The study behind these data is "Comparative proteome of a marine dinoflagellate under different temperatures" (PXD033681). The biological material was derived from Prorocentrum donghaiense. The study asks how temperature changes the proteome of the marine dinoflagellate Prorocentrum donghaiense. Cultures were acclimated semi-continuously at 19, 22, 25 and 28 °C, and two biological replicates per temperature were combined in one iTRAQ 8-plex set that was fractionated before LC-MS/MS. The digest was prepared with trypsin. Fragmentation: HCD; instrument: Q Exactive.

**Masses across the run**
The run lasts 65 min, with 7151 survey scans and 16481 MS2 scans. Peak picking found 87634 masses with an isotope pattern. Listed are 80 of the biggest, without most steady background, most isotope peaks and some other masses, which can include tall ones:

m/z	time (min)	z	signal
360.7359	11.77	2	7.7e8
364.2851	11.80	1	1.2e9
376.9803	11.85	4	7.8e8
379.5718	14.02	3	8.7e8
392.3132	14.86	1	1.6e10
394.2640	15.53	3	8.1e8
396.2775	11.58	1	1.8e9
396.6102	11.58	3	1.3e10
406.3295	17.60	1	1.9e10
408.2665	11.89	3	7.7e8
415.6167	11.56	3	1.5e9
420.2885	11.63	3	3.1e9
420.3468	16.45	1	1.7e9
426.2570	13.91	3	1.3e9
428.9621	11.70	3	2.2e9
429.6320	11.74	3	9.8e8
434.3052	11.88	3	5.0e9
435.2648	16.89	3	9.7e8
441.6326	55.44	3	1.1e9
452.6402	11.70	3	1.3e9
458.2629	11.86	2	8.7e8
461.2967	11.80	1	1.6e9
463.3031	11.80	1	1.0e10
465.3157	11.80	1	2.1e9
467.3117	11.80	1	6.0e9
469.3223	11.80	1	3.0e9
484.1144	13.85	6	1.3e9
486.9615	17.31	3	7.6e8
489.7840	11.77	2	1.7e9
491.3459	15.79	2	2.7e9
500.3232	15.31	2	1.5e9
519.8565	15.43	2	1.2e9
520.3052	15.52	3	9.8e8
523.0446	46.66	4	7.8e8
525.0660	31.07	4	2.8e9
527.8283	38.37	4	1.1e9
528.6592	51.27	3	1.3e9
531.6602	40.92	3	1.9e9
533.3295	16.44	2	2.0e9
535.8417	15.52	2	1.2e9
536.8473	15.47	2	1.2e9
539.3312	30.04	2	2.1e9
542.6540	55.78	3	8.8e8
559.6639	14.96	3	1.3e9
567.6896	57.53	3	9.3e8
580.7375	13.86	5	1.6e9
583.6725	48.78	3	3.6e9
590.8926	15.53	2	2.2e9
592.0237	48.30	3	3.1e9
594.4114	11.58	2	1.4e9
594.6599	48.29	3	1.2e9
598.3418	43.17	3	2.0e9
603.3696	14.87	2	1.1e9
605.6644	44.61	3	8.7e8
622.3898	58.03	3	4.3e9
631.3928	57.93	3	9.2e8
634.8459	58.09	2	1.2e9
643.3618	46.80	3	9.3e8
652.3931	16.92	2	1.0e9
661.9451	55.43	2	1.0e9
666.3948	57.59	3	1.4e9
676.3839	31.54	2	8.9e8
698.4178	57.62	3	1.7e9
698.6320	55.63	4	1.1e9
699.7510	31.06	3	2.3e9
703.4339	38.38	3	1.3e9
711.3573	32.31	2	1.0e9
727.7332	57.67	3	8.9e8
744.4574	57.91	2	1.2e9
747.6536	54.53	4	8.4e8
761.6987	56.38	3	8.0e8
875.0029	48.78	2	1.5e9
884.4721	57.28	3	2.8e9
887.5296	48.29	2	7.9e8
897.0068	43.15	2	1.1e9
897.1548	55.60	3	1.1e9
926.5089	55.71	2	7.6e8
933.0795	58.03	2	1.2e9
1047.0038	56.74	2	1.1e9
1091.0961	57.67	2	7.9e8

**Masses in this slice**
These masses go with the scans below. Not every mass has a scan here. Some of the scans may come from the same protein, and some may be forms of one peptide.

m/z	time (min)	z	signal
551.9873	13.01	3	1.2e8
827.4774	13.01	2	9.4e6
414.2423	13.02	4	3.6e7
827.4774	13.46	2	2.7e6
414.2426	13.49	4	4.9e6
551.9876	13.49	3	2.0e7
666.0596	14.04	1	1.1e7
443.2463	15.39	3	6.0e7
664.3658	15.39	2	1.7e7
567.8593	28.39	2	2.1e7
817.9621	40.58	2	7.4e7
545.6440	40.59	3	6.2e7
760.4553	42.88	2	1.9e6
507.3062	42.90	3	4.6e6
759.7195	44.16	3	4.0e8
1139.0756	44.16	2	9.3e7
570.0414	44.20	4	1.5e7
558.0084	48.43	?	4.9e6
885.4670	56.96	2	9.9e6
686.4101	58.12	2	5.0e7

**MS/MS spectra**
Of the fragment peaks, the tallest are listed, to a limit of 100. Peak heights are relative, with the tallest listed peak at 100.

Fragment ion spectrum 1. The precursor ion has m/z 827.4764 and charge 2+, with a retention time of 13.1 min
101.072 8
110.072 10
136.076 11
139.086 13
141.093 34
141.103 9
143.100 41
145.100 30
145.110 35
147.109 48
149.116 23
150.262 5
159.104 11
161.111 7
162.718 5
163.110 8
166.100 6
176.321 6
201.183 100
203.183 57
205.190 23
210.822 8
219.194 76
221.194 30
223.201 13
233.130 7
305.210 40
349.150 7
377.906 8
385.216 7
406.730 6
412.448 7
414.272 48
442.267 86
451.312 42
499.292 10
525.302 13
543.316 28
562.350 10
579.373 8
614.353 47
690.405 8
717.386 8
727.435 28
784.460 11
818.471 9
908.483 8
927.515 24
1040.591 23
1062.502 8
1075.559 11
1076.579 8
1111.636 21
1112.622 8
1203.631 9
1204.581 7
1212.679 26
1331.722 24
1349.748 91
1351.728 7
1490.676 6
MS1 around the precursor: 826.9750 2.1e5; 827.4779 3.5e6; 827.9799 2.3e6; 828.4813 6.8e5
Peak annotations:
immonium Q: 101.07
immonium H: 110.07
immonium Y: 136.08
whole tag: 305.21
internal-GYQ: 349.15
a_1: 414.27
b_1: 442.27
y_1: 451.31
b_2-H2O: 525.30
b_2: 543.32
y_2-NH3: 562.35
y_2: 579.37
b_3: 614.35
y_3-NH3: 690.41
b_4: 727.44
b_5: 784.46
precursor-H2O 2+: 818.47
y_5: 927.52
y_6: 1040.59
y_7: 1111.64
b_8: 1203.63
y_8: 1212.68
Sequence: [iTRAQ8plex]-HTALGYQQK[iTRAQ8plex]
Match confidence: near certain
Protein: Uncharacterized protein (PCOR1329_LOCUS34931, A0ABN9T2K6, Prorocentrum cordatum)

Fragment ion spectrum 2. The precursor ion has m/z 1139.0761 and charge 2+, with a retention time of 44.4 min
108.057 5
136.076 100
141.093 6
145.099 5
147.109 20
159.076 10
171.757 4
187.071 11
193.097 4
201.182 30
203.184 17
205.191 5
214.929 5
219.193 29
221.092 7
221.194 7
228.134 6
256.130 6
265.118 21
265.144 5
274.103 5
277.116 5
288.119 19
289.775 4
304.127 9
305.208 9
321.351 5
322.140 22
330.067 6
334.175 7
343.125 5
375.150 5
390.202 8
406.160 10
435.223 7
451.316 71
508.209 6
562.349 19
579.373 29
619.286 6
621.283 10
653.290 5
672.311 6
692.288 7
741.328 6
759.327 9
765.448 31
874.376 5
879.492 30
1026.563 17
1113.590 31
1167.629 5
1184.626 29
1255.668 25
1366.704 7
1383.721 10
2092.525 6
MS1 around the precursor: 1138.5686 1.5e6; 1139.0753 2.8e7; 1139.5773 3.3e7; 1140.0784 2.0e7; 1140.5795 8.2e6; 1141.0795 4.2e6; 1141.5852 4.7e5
Peak annotations:
immonium Y: 136.08
internal-TG: 159.08
internal-GE: 187.07
internal-GY-CO: 193.10
internal-GY: 221.09
internal-VQ: 228.13
internal-YT: 265.12
internal-GES: 274.10
internal-TGE: 288.12
whole tag: 305.21
b_3: 334.18
internal-TGES: 375.15
b_4: 435.22
y_1: 451.32
y_2-NH3: 562.35
y_2: 579.37
b_6: 621.28
y_3: 765.45
y_4: 879.49
y_5: 1026.56
y_6: 1113.59
y_7: 1184.63
y_8: 1255.67
y_9-NH3: 1366.70
y_9: 1383.72
Sequence: LGYTGESSVQAASFNWQK[iTRAQ8plex]
Match confidence: near certain
Protein: ribulose-bisphosphate carboxylase (rbcL, U3NHZ5, Prorocentrum donghaiense)

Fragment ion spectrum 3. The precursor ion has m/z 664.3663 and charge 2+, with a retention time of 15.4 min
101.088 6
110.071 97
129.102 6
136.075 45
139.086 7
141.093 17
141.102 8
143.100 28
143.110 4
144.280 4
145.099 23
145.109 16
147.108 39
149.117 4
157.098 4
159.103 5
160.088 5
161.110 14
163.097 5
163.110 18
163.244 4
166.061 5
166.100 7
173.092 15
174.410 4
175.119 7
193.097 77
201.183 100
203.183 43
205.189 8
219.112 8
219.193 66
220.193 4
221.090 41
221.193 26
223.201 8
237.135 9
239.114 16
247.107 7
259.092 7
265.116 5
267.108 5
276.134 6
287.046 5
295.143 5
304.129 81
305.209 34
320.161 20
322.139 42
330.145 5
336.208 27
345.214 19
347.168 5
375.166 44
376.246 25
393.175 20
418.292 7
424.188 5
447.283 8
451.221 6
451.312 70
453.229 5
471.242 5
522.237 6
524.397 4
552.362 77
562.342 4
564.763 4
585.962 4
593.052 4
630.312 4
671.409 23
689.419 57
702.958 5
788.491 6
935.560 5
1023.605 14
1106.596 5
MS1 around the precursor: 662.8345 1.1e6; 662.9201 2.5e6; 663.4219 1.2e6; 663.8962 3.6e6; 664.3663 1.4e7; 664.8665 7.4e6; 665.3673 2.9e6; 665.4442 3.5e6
Peak annotations:
immonium H: 110.07
immonium Y: 136.08
internal-TA: 173.09
a_2: 193.10
internal-AF: 219.11
b_2: 221.09
internal-VH: 237.14
internal-HT: 239.11
internal-YT-H2O: 247.11
internal-YT: 265.12
b_3-H2O: 304.13
whole tag: 305.21
internal-TAF: 320.16
b_3: 322.14
b_4-H2O: 375.17
b_4: 393.18
y_1: 451.31
b_5-H2O: 522.24
y_2: 552.36
y_3-H2O: 671.41
y_3: 689.42
y_4: 788.49
y_5: 935.56
Sequence: GYTAFVHTK[iTRAQ8plex]
Match confidence: near certain
Protein: ribulose-bisphosphate carboxylase (rbcL, U3NHZ5, Prorocentrum donghaiense)

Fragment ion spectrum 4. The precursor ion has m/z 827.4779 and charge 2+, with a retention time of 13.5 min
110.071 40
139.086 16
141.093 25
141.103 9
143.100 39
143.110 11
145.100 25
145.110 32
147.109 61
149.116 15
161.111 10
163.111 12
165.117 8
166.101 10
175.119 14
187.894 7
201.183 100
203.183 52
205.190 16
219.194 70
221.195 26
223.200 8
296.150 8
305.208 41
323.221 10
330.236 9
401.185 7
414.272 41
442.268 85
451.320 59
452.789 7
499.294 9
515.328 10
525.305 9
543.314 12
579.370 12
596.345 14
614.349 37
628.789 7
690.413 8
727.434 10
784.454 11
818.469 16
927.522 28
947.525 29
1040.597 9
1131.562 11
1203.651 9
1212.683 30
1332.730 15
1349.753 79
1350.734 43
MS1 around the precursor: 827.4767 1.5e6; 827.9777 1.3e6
The same precursor as scan 1 and at about the same time. The peaks in common include that scan's b_4, b_5, b_8, y_1, y_2, y_5, y_6 and y_8.
Peak annotations:
immonium H: 110.07
whole tag: 305.21
a_1: 414.27
b_1: 442.27
y_1: 451.32
a_2: 515.33
b_2-H2O: 525.31
b_2: 543.31
y_2: 579.37
b_3-H2O: 596.35
b_3: 614.35
y_3-NH3: 690.41
b_4: 727.43
b_5: 784.45
precursor-H2O 2+: 818.47
y_5: 927.52
b_6: 947.53
y_6: 1040.60
b_8: 1203.65
y_8: 1212.68
Sequence: [iTRAQ8plex]-HTALGYQQK[iTRAQ8plex]
Match confidence: near certain
Protein: Uncharacterized protein (PCOR1329_LOCUS34931, A0ABN9T2K6, Prorocentrum cordatum)

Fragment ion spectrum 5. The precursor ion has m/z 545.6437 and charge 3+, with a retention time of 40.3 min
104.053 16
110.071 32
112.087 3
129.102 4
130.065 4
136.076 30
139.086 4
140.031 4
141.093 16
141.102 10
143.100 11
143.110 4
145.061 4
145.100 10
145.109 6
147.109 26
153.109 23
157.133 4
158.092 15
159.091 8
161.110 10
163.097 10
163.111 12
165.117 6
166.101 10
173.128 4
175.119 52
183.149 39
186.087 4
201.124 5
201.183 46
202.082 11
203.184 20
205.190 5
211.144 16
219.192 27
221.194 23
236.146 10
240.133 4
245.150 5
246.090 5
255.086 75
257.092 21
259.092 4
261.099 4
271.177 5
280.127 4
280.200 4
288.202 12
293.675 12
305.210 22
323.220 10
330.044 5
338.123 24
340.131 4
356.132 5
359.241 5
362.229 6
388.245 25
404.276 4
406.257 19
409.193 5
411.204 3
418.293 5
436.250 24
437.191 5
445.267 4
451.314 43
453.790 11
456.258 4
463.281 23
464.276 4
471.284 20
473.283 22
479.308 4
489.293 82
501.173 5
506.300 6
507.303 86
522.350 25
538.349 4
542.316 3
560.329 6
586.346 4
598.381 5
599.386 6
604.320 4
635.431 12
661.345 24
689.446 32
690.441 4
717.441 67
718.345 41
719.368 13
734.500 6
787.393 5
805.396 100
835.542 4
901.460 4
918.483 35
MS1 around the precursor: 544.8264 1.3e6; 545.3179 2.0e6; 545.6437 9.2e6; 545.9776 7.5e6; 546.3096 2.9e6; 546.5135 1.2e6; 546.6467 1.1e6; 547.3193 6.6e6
Peak annotations:
immonium M: 104.05
immonium R-NH3: 112.09
y_1-NH3: 158.09
y_1: 175.12
internal-SGG: 202.08
internal-GGM: 246.09
y_2-NH3: 271.18
y_2: 288.20
whole tag: 305.21
y_3: 359.24
b_1: 406.26
y_4-NH3: 456.26
y_4: 473.28
a_2: 479.31
b_2-H2O: 489.29
b_2: 507.30
b_3-H2O: 586.35
y_5: 604.32
y_6: 661.35
a_4: 689.45
b_4: 717.44
y_8-H2O: 787.39
y_8: 805.40
y_9-NH3: 901.46
y_9: 918.48
Sequence: [iTRAQ8plex]-TTPIISGGMNALR
Match confidence: toss-up
Also possible: [iTRAQ8plex]-TTPLISGGMNALR (toss-up)
Protein: ribulose-bisphosphate carboxylase (rbcL, U3NHZ5, Prorocentrum donghaiense)

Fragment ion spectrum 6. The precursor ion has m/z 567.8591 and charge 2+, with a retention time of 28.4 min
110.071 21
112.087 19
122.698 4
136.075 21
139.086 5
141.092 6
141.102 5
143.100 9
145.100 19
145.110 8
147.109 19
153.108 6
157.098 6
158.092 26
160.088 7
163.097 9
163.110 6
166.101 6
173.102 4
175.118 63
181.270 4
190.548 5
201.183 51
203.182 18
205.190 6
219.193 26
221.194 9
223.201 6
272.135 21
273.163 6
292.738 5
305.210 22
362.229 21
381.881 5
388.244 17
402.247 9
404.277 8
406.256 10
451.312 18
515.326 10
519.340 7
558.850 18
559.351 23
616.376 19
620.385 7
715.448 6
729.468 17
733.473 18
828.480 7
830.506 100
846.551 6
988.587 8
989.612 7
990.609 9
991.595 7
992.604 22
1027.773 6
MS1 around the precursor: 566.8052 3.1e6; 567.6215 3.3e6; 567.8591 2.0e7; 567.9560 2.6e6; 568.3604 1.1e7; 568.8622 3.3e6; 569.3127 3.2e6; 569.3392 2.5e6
Peak annotations:
immonium R-NH3: 112.09
y_1-NH3: 158.09
y_1: 175.12
y_2-NH3: 272.14
whole tag: 305.21
y_3: 402.25
b_1: 406.26
y_4: 515.33
b_2: 519.34
precursor-H2O 2+: 558.85
precursor-NH3 2+: 559.35
y_5: 616.38
b_3: 620.39
b_4-H2O: 715.45
y_6: 729.47
b_4: 733.47
b_5: 846.55
Sequence: [iTRAQ8plex]-TLTLINR
Match confidence: near certain
Protein: PCI domain-containing protein (PCOR1329_LOCUS39588, A0ABN9TJ16, Prorocentrum cordatum)

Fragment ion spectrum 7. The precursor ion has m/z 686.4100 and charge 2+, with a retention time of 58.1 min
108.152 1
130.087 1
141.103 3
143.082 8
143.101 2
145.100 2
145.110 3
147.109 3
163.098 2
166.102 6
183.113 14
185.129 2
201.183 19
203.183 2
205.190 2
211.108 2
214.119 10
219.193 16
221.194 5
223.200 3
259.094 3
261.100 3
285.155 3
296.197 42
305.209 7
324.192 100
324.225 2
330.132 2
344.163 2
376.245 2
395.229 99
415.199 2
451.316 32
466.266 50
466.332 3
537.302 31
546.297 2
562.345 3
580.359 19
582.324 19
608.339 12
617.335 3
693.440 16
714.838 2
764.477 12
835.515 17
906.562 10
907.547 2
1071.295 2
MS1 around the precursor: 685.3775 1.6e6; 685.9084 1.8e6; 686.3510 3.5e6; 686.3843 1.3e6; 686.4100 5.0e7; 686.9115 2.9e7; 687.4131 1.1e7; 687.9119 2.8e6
Peak annotations:
whole tag: 305.21
y_1: 451.32
b_2: 537.30
b_3: 608.34
y_3: 693.44
y_4: 764.48
y_5: 835.52
Sequence: [iTRAQ8plex]-MTAAELK[iTRAQ8plex]
Match confidence: long shot
Also possible: [iTRAQ8plex]-MTAALEK[iTRAQ8plex] (long shot)
Protein: Inositol-pentakisphosphate 2-kinase (PCOR1329_LOCUS81982, A0ABN9Y2S4, Prorocentrum cordatum), if the peptide is right

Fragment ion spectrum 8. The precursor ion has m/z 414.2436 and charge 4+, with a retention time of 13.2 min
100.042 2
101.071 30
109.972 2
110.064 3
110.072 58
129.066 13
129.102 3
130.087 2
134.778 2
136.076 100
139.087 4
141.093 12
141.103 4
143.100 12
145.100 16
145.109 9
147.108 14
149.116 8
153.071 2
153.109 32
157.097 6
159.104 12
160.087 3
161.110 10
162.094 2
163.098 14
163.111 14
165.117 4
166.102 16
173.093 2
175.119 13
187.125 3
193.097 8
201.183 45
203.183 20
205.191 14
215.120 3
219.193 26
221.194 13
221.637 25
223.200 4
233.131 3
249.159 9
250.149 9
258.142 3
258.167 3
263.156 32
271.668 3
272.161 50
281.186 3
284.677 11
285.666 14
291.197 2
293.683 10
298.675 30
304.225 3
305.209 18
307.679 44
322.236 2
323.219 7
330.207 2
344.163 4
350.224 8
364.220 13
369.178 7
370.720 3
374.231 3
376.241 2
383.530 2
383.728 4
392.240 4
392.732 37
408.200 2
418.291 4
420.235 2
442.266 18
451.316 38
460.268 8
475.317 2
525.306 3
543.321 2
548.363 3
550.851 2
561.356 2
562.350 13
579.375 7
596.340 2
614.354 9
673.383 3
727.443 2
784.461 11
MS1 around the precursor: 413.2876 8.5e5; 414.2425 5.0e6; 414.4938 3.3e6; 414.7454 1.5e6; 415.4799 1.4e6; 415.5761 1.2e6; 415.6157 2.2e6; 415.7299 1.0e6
The same neutral mass as scan 4, in a different charge state and at about the same time. Shared peaks include scan 4's b_1, b_2, b_3, b_4, b_5, y_1 and y_2.
Peak annotations:
immonium Q: 101.07
immonium H: 110.07
immonium Y: 136.08
internal-TA: 173.09
b_1 2+: 221.64
b_2-H2O 2+: 263.16
b_2 2+: 272.16
b_3-H2O 2+: 298.68
whole tag: 305.21
b_3 2+: 307.68
b_4 2+: 364.22
b_5-H2O 2+: 383.73
b_5 2+: 392.73
b_1: 442.27
y_1: 451.32
b_2-H2O: 525.31
b_2: 543.32
y_2-NH3: 562.35
y_2: 579.38
b_3-H2O: 596.34
b_3: 614.35
b_4: 727.44
b_5: 784.46
Sequence: [iTRAQ8plex]-HTALGYQQK[iTRAQ8plex]
Match confidence: near certain
Protein: Uncharacterized protein (PCOR1329_LOCUS34931, A0ABN9T2K6, Prorocentrum cordatum)

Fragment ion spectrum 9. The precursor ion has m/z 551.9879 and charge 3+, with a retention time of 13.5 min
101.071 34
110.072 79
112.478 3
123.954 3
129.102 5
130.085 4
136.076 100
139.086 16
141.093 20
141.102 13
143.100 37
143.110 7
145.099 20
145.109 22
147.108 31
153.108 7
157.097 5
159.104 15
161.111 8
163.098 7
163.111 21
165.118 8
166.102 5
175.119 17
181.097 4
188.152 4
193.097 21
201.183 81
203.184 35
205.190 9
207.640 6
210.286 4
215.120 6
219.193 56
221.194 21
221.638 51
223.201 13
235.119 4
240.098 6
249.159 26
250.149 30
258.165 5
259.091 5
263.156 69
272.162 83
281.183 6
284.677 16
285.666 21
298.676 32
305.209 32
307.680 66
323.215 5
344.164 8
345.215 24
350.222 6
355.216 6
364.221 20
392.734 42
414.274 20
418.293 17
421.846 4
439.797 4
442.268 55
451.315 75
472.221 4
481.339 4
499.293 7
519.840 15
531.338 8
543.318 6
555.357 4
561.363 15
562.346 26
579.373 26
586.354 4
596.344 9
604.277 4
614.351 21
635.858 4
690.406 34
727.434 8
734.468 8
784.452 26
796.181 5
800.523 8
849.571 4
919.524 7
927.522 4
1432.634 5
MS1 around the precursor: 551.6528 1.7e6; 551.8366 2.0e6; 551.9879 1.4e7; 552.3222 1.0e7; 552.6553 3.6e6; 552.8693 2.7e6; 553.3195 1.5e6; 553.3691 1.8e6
Same neutral mass as scan 4, in a different charge state and at about the same time. Recurring here: that scan's b_1, b_2, b_3, b_4, b_5, y_1, y_2 and y_5.
Peak annotations:
immonium Q: 101.07
immonium H: 110.07
immonium Y: 136.08
b_1 2+: 221.64
b_2-H2O 2+: 263.16
b_2 2+: 272.16
b_3-H2O 2+: 298.68
whole tag: 305.21
b_3 2+: 307.68
b_4-H2O 2+: 355.22
b_4 2+: 364.22
b_5 2+: 392.73
a_1: 414.27
b_1: 442.27
y_1: 451.32
b_2: 543.32
y_2-H2O: 561.36
y_2-NH3: 562.35
y_2: 579.37
a_3: 586.35
b_3-H2O: 596.34
b_3: 614.35
y_3-NH3: 690.41
b_4: 727.43
b_5: 784.45
y_5: 927.52
Sequence: [iTRAQ8plex]-HTALGYQQK[iTRAQ8plex]
Match confidence: near certain
Protein: Uncharacterized protein (PCOR1329_LOCUS34931, A0ABN9T2K6, Prorocentrum cordatum)

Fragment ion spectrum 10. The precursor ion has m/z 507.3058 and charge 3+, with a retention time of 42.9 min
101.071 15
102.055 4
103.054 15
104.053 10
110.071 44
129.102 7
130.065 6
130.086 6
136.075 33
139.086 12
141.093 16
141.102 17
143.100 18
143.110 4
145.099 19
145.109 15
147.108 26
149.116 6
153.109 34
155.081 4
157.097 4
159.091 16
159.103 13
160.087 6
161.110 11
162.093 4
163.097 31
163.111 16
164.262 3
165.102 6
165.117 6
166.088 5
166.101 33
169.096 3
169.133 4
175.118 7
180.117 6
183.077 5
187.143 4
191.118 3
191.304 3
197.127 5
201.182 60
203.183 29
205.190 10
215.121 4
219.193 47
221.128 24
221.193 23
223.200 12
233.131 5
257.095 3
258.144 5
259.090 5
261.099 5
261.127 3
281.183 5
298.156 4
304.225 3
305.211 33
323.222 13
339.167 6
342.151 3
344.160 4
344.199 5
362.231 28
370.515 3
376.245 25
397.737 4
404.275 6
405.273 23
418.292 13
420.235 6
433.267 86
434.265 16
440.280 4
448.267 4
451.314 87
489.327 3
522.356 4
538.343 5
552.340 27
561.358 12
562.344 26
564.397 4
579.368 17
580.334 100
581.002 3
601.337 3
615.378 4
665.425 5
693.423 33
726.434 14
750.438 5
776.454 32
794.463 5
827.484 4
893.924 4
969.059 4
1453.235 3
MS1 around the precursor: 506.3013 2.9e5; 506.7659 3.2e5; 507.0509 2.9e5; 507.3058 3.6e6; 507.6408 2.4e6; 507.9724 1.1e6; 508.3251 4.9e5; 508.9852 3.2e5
Peak annotations:
immonium Q: 101.07
whole tag: 305.21
b_1: 362.23
a_2: 405.27
b_2: 433.27
y_1: 451.31
a_3: 552.34
y_2-H2O: 561.36
y_2-NH3: 562.34
y_2: 579.37
b_3: 580.33
a_4: 665.43
b_4: 693.42
y_3: 726.43
b_5-H2O: 776.45
b_5: 794.46
y_4: 827.48
Sequence: [iTRAQ8plex]-GAFLTFQK[iTRAQ8plex]
Match confidence: near certain
Protein: ribulose-bisphosphate carboxylase (rbcL, U3NHZ5, Prorocentrum donghaiense)

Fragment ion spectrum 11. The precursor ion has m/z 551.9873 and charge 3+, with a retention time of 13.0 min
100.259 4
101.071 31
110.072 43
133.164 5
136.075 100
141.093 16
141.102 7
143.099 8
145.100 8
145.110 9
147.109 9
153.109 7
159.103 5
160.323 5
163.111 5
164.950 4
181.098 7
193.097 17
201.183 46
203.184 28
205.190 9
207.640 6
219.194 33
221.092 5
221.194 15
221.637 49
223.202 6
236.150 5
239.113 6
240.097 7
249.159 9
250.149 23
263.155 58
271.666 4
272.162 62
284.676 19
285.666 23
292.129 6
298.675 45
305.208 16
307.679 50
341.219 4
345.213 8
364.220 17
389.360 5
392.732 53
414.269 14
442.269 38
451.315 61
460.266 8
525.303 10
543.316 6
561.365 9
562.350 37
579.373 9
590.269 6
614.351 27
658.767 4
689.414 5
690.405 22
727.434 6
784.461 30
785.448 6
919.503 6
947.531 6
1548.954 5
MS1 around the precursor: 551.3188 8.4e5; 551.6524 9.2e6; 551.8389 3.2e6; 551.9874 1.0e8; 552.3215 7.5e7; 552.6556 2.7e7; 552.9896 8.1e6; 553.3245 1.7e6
The same neutral mass as scan 4, in a different charge state and at about the same time. Recurring here: that scan's b_1, b_2, b_3, b_4, b_5, b_6, y_1 and y_2.
Peak annotations:
immonium Q: 101.07
immonium H: 110.07
immonium Y: 136.08
internal-GY-CO: 193.10
internal-GY: 221.09
b_1 2+: 221.64
b_2-H2O 2+: 263.16
b_2 2+: 272.16
internal-YQ: 292.13
b_3-H2O 2+: 298.68
whole tag: 305.21
b_3 2+: 307.68
b_4 2+: 364.22
b_5 2+: 392.73
a_1: 414.27
b_1: 442.27
y_1: 451.32
b_2-H2O: 525.30
b_2: 543.32
y_2-H2O: 561.37
y_2-NH3: 562.35
y_2: 579.37
b_3: 614.35
y_3-NH3: 690.41
b_4: 727.43
b_5: 784.46
b_6: 947.53
Sequence: [iTRAQ8plex]-HTALGYQQK[iTRAQ8plex]
Match confidence: near certain
Protein: Uncharacterized protein (PCOR1329_LOCUS34931, A0ABN9T2K6, Prorocentrum cordatum)

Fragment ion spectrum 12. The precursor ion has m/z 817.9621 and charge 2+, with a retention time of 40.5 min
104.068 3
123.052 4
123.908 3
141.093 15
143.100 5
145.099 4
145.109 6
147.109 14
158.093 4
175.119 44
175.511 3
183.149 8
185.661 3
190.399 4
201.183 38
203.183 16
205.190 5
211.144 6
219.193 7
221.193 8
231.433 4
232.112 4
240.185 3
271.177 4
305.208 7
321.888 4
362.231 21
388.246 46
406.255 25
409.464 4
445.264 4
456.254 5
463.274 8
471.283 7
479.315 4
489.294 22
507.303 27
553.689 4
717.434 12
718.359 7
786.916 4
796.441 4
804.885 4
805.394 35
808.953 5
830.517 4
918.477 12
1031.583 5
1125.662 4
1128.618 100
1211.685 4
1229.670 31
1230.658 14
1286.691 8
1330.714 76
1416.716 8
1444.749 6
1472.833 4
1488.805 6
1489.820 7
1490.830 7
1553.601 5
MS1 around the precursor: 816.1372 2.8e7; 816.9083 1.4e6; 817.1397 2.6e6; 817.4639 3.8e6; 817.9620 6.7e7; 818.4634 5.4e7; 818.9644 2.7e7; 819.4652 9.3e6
Peak annotations:
y_1-NH3: 158.09
y_1: 175.12
internal-PI-CO: 183.15
internal-PI: 211.14
y_2-NH3: 271.18
whole tag: 305.21
b_1: 406.26
y_4-NH3: 456.25
a_2: 479.32
b_2-H2O: 489.29
b_2: 507.30
b_4: 717.43
y_7: 718.36
y_8: 805.39
precursor-H2O 2+: 808.95
b_5: 830.52
y_9: 918.48
y_10: 1031.58
y_11: 1128.62
y_12: 1229.67
b_11-NH3: 1330.71
Sequence: [iTRAQ8plex]-TTPIISGGMNALR
Match confidence: toss-up
Also possible: [iTRAQ8plex]-TTPLISGGMNALR (toss-up)
Protein: ribulose-bisphosphate carboxylase (rbcL, U3NHZ5, Prorocentrum donghaiense)

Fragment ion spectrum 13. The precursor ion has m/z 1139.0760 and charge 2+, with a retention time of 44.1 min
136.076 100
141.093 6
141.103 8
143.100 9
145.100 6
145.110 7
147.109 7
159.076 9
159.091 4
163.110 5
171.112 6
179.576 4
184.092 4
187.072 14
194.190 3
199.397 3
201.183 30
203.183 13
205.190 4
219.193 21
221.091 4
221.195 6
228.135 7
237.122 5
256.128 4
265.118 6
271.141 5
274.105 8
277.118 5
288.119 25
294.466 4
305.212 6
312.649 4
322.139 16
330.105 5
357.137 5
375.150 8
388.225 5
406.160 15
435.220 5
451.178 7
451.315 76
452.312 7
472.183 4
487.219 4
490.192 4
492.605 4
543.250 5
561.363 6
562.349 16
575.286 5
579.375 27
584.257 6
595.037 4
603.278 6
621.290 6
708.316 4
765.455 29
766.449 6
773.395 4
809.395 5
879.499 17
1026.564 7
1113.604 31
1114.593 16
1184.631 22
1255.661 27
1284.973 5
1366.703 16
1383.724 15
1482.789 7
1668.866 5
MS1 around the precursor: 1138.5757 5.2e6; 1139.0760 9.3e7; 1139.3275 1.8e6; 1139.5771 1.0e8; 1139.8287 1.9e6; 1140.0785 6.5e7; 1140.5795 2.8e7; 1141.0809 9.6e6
The same precursor as scan 2 and at about the same time. Shared peaks include that scan's y_2, y_3, y_4, y_5, y_6, y_7, y_8 and y_9.
Peak annotations:
immonium Y: 136.08
internal-TG: 159.08
immonium W: 159.09
b_2: 171.11
internal-GE: 187.07
internal-GY: 221.09
internal-VQ: 228.14
internal-YT-CO: 237.12
internal-YT: 265.12
internal-QAA: 271.14
internal-GES: 274.11
internal-TGE: 288.12
whole tag: 305.21
internal-GYT: 322.14
internal-TGES: 375.15
b_4: 435.22
internal-YTGE: 451.18
y_1: 451.32
y_2-H2O: 561.36
y_2-NH3: 562.35
y_2: 579.38
b_6-H2O: 603.28
b_6: 621.29
b_7: 708.32
y_3: 765.46
y_4: 879.50
y_5: 1026.56
y_6: 1113.60
y_7: 1184.63
y_8: 1255.66
y_9-NH3: 1366.70
y_9: 1383.72
y_10: 1482.79
Sequence: LGYTGESSVQAASFNWQK[iTRAQ8plex]
Match confidence: near certain
Protein: ribulose-bisphosphate carboxylase (rbcL, U3NHZ5, Prorocentrum donghaiense)

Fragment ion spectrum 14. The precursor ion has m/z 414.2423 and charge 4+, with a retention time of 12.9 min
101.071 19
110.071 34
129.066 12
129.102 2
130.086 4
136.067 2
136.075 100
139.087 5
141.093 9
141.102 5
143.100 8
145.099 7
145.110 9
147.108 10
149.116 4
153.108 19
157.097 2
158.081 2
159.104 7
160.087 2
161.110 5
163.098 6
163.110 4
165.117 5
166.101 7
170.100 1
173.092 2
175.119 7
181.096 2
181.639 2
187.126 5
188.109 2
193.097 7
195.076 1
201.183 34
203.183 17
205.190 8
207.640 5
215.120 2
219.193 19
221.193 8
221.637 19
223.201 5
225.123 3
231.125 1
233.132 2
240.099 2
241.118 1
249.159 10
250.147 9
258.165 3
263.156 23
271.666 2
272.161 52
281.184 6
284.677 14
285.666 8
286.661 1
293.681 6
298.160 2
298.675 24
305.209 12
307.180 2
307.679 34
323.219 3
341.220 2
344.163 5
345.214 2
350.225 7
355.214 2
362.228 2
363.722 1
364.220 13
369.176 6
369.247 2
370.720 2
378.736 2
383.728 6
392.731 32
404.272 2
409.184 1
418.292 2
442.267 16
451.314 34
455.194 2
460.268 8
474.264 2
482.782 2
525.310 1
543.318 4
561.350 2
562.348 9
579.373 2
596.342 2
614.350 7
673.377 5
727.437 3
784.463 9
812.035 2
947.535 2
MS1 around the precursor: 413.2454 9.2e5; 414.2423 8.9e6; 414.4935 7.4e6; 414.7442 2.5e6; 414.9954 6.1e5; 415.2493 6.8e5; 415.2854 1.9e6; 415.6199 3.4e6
Same neutral mass as scan 11, at another charge and at about the same time. Shared peaks include scan 11's b_3 2+, b_4, b_4 2+, b_5, b_5 2+, b_6, y_1 and y_2.
Peak annotations:
immonium Q: 101.07
immonium H: 110.07
immonium Y: 136.08
internal-TA: 173.09
b_1 2+: 221.64
b_2-H2O 2+: 263.16
b_2 2+: 272.16
b_3-H2O 2+: 298.68
whole tag: 305.21
b_3 2+: 307.68
b_4-H2O 2+: 355.21
b_4 2+: 364.22
b_5-H2O 2+: 383.73
b_5 2+: 392.73
b_1: 442.27
y_1: 451.31
b_6 2+: 474.26
b_2-H2O: 525.31
b_2: 543.32
y_2-NH3: 562.35
y_2: 579.37
b_3-H2O: 596.34
b_3: 614.35
b_4: 727.44
b_5: 784.46
b_6: 947.54
Sequence: [iTRAQ8plex]-HTALGYQQK[iTRAQ8plex]
Match confidence: near certain
Protein: Uncharacterized protein (PCOR1329_LOCUS34931, A0ABN9T2K6, Prorocentrum cordatum)

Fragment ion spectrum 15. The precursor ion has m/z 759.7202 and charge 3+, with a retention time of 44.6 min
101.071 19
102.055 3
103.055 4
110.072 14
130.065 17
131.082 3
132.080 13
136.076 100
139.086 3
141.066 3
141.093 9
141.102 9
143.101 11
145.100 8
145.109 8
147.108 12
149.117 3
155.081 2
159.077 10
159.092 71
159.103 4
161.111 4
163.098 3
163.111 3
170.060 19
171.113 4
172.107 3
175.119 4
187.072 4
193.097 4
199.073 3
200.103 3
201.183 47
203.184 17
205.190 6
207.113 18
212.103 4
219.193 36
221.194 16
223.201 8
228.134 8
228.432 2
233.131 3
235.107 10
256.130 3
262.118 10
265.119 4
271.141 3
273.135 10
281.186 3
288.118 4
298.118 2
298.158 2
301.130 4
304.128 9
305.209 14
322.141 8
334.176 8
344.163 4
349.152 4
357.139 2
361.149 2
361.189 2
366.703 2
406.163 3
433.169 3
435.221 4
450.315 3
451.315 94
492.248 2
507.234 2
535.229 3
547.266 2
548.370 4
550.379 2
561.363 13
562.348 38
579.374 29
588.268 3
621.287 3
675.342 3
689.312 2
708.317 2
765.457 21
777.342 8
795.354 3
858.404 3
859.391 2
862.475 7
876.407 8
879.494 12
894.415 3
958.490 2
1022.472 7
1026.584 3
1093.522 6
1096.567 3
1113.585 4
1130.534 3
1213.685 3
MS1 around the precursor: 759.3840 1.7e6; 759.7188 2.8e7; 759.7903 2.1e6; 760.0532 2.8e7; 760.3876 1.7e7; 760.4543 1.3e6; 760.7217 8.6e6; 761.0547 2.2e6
Same neutral mass as scan 2, in a different charge state and at about the same time. Recurring here: that scan's b_4, b_6, y_1, y_2, y_3, y_4, y_5 and y_6.
Peak annotations:
immonium Q: 101.07
immonium E: 102.06
internal-TG-CO: 131.08
immonium Y: 136.08
internal-TG-H2O: 141.07
internal-TG: 159.08
immonium W: 159.09
b_2: 171.11
internal-QA-CO: 172.11
internal-GE: 187.07
internal-QA: 200.10
internal-SF-CO: 207.11
internal-VQ: 228.13
internal-SF: 235.11
internal-FN: 262.12
internal-YT: 265.12
internal-QAA: 271.14
internal-NW-CO: 273.14
internal-TGE: 288.12
internal-NW: 301.13
internal-GYT-H2O: 304.13
whole tag: 305.21
internal-GYT: 322.14
b_3: 334.18
internal-SFN: 349.15
b_4: 435.22
y_1: 451.32
b_5: 492.25
internal-SFNW: 535.23
y_2-H2O: 561.36
y_2-NH3: 562.35
y_2: 579.37
b_6: 621.29
b_7: 708.32
y_3: 765.46
b_8-H2O: 777.34
b_8: 795.35
y_4-NH3: 862.48
b_9-H2O: 876.41
y_4: 879.49
b_9: 894.42
b_10: 1022.47
y_5: 1026.58
b_11: 1093.52
y_6-NH3: 1096.57
y_6: 1113.59
Sequence: LGYTGESSVQAASFNWQK[iTRAQ8plex]
Match confidence: near certain
Protein: ribulose-bisphosphate carboxylase (rbcL, U3NHZ5, Prorocentrum donghaiense)

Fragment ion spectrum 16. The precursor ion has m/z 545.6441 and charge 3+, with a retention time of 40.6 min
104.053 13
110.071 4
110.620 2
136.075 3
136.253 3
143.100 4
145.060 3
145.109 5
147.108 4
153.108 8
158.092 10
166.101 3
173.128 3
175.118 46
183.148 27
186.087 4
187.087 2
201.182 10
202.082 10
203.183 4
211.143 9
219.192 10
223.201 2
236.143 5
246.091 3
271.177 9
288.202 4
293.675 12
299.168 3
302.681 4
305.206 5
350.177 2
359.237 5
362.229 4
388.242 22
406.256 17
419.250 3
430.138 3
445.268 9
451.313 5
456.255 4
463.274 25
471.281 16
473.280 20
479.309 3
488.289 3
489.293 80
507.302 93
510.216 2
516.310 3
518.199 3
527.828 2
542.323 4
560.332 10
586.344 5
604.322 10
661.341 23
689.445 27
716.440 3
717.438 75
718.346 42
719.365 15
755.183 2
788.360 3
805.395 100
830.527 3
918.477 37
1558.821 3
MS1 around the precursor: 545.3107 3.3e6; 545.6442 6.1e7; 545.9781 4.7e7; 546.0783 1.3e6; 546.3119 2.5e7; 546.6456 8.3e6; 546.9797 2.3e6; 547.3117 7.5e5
Peak annotations:
immonium M: 104.05
internal-SG: 145.06
y_1-NH3: 158.09
y_1: 175.12
internal-PI-CO: 183.15
internal-NA: 186.09
internal-SGG: 202.08
internal-PI: 211.14
internal-MN: 246.09
y_2-NH3: 271.18
y_2: 288.20
internal-NAL: 299.17
y_3: 359.24
b_1: 406.26
y_4-NH3: 456.26
y_4: 473.28
a_2: 479.31
b_2-H2O: 489.29
b_2: 507.30
b_3-H2O: 586.34
y_5: 604.32
y_6: 661.34
a_4: 689.45
b_4: 717.44
y_8-NH3: 788.36
y_8: 805.40
b_5: 830.53
y_9: 918.48
Sequence: [iTRAQ8plex]-TTPIISGGMNALR
Match confidence: toss-up
Also possible: [iTRAQ8plex]-TTPLISGGMNALR (toss-up)
Protein: ribulose-bisphosphate carboxylase (rbcL, U3NHZ5, Prorocentrum donghaiense)

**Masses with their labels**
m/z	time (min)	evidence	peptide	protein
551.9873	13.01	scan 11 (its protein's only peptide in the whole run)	[iTRAQ8plex]-HTALGYQQK[iTRAQ8plex]	Uncharacterized protein (A0ABN9T2K6) (rests on one peptide)
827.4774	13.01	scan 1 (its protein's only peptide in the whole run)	[iTRAQ8plex]-HTALGYQQK[iTRAQ8plex]	Uncharacterized protein (A0ABN9T2K6) (rests on one peptide)
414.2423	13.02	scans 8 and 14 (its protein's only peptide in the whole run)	[iTRAQ8plex]-HTALGYQQK[iTRAQ8plex]	Uncharacterized protein (A0ABN9T2K6) (rests on one peptide)
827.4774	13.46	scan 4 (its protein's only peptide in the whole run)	[iTRAQ8plex]-HTALGYQQK[iTRAQ8plex]	Uncharacterized protein (A0ABN9T2K6) (rests on one peptide)
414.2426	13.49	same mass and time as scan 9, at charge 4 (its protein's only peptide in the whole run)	[iTRAQ8plex]-HTALGYQQK[iTRAQ8plex]	Uncharacterized protein (A0ABN9T2K6) (rests on one peptide)
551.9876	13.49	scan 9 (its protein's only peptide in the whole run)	[iTRAQ8plex]-HTALGYQQK[iTRAQ8plex]	Uncharacterized protein (A0ABN9T2K6) (rests on one peptide)
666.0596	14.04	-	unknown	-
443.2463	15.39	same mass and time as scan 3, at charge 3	GYTAFVHTK[iTRAQ8plex]	rbcL
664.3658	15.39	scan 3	GYTAFVHTK[iTRAQ8plex]	rbcL
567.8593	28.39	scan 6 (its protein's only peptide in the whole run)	[iTRAQ8plex]-TLTLINR	PCI domain-containing protein (A0ABN9TJ16) (rests on one peptide)
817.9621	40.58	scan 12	[iTRAQ8plex]-TTPIISGGMNALR (I or L uncertain)	rbcL
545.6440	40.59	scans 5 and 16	[iTRAQ8plex]-TTPIISGGMNALR (I or L uncertain)	rbcL
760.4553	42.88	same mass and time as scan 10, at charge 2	[iTRAQ8plex]-GAFLTFQK[iTRAQ8plex]	rbcL
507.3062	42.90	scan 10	[iTRAQ8plex]-GAFLTFQK[iTRAQ8plex]	rbcL
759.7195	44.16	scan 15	LGYTGESSVQAASFNWQK[iTRAQ8plex]	rbcL
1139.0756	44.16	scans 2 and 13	LGYTGESSVQAASFNWQK[iTRAQ8plex]	rbcL
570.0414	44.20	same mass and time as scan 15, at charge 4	LGYTGESSVQAASFNWQK[iTRAQ8plex]	rbcL
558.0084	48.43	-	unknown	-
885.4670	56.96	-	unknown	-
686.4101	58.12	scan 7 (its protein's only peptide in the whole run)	[iTRAQ8plex]-MTAAELK[iTRAQ8plex] (only a guess)	Inositol-pentakisphosphate 2-kinase (A0ABN9Y2S4), if the peptide is right (rests on one peptide)

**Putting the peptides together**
- Scans 2, 3, 5, 10, 12, 13, 15 and 16: 4 peptides of ribulose-bisphosphate carboxylase (rbcL, U3NHZ5, Prorocentrum donghaiense). These scans cover residues 346-354, 407-419, 490-497 and 510-527 of its 637 residues.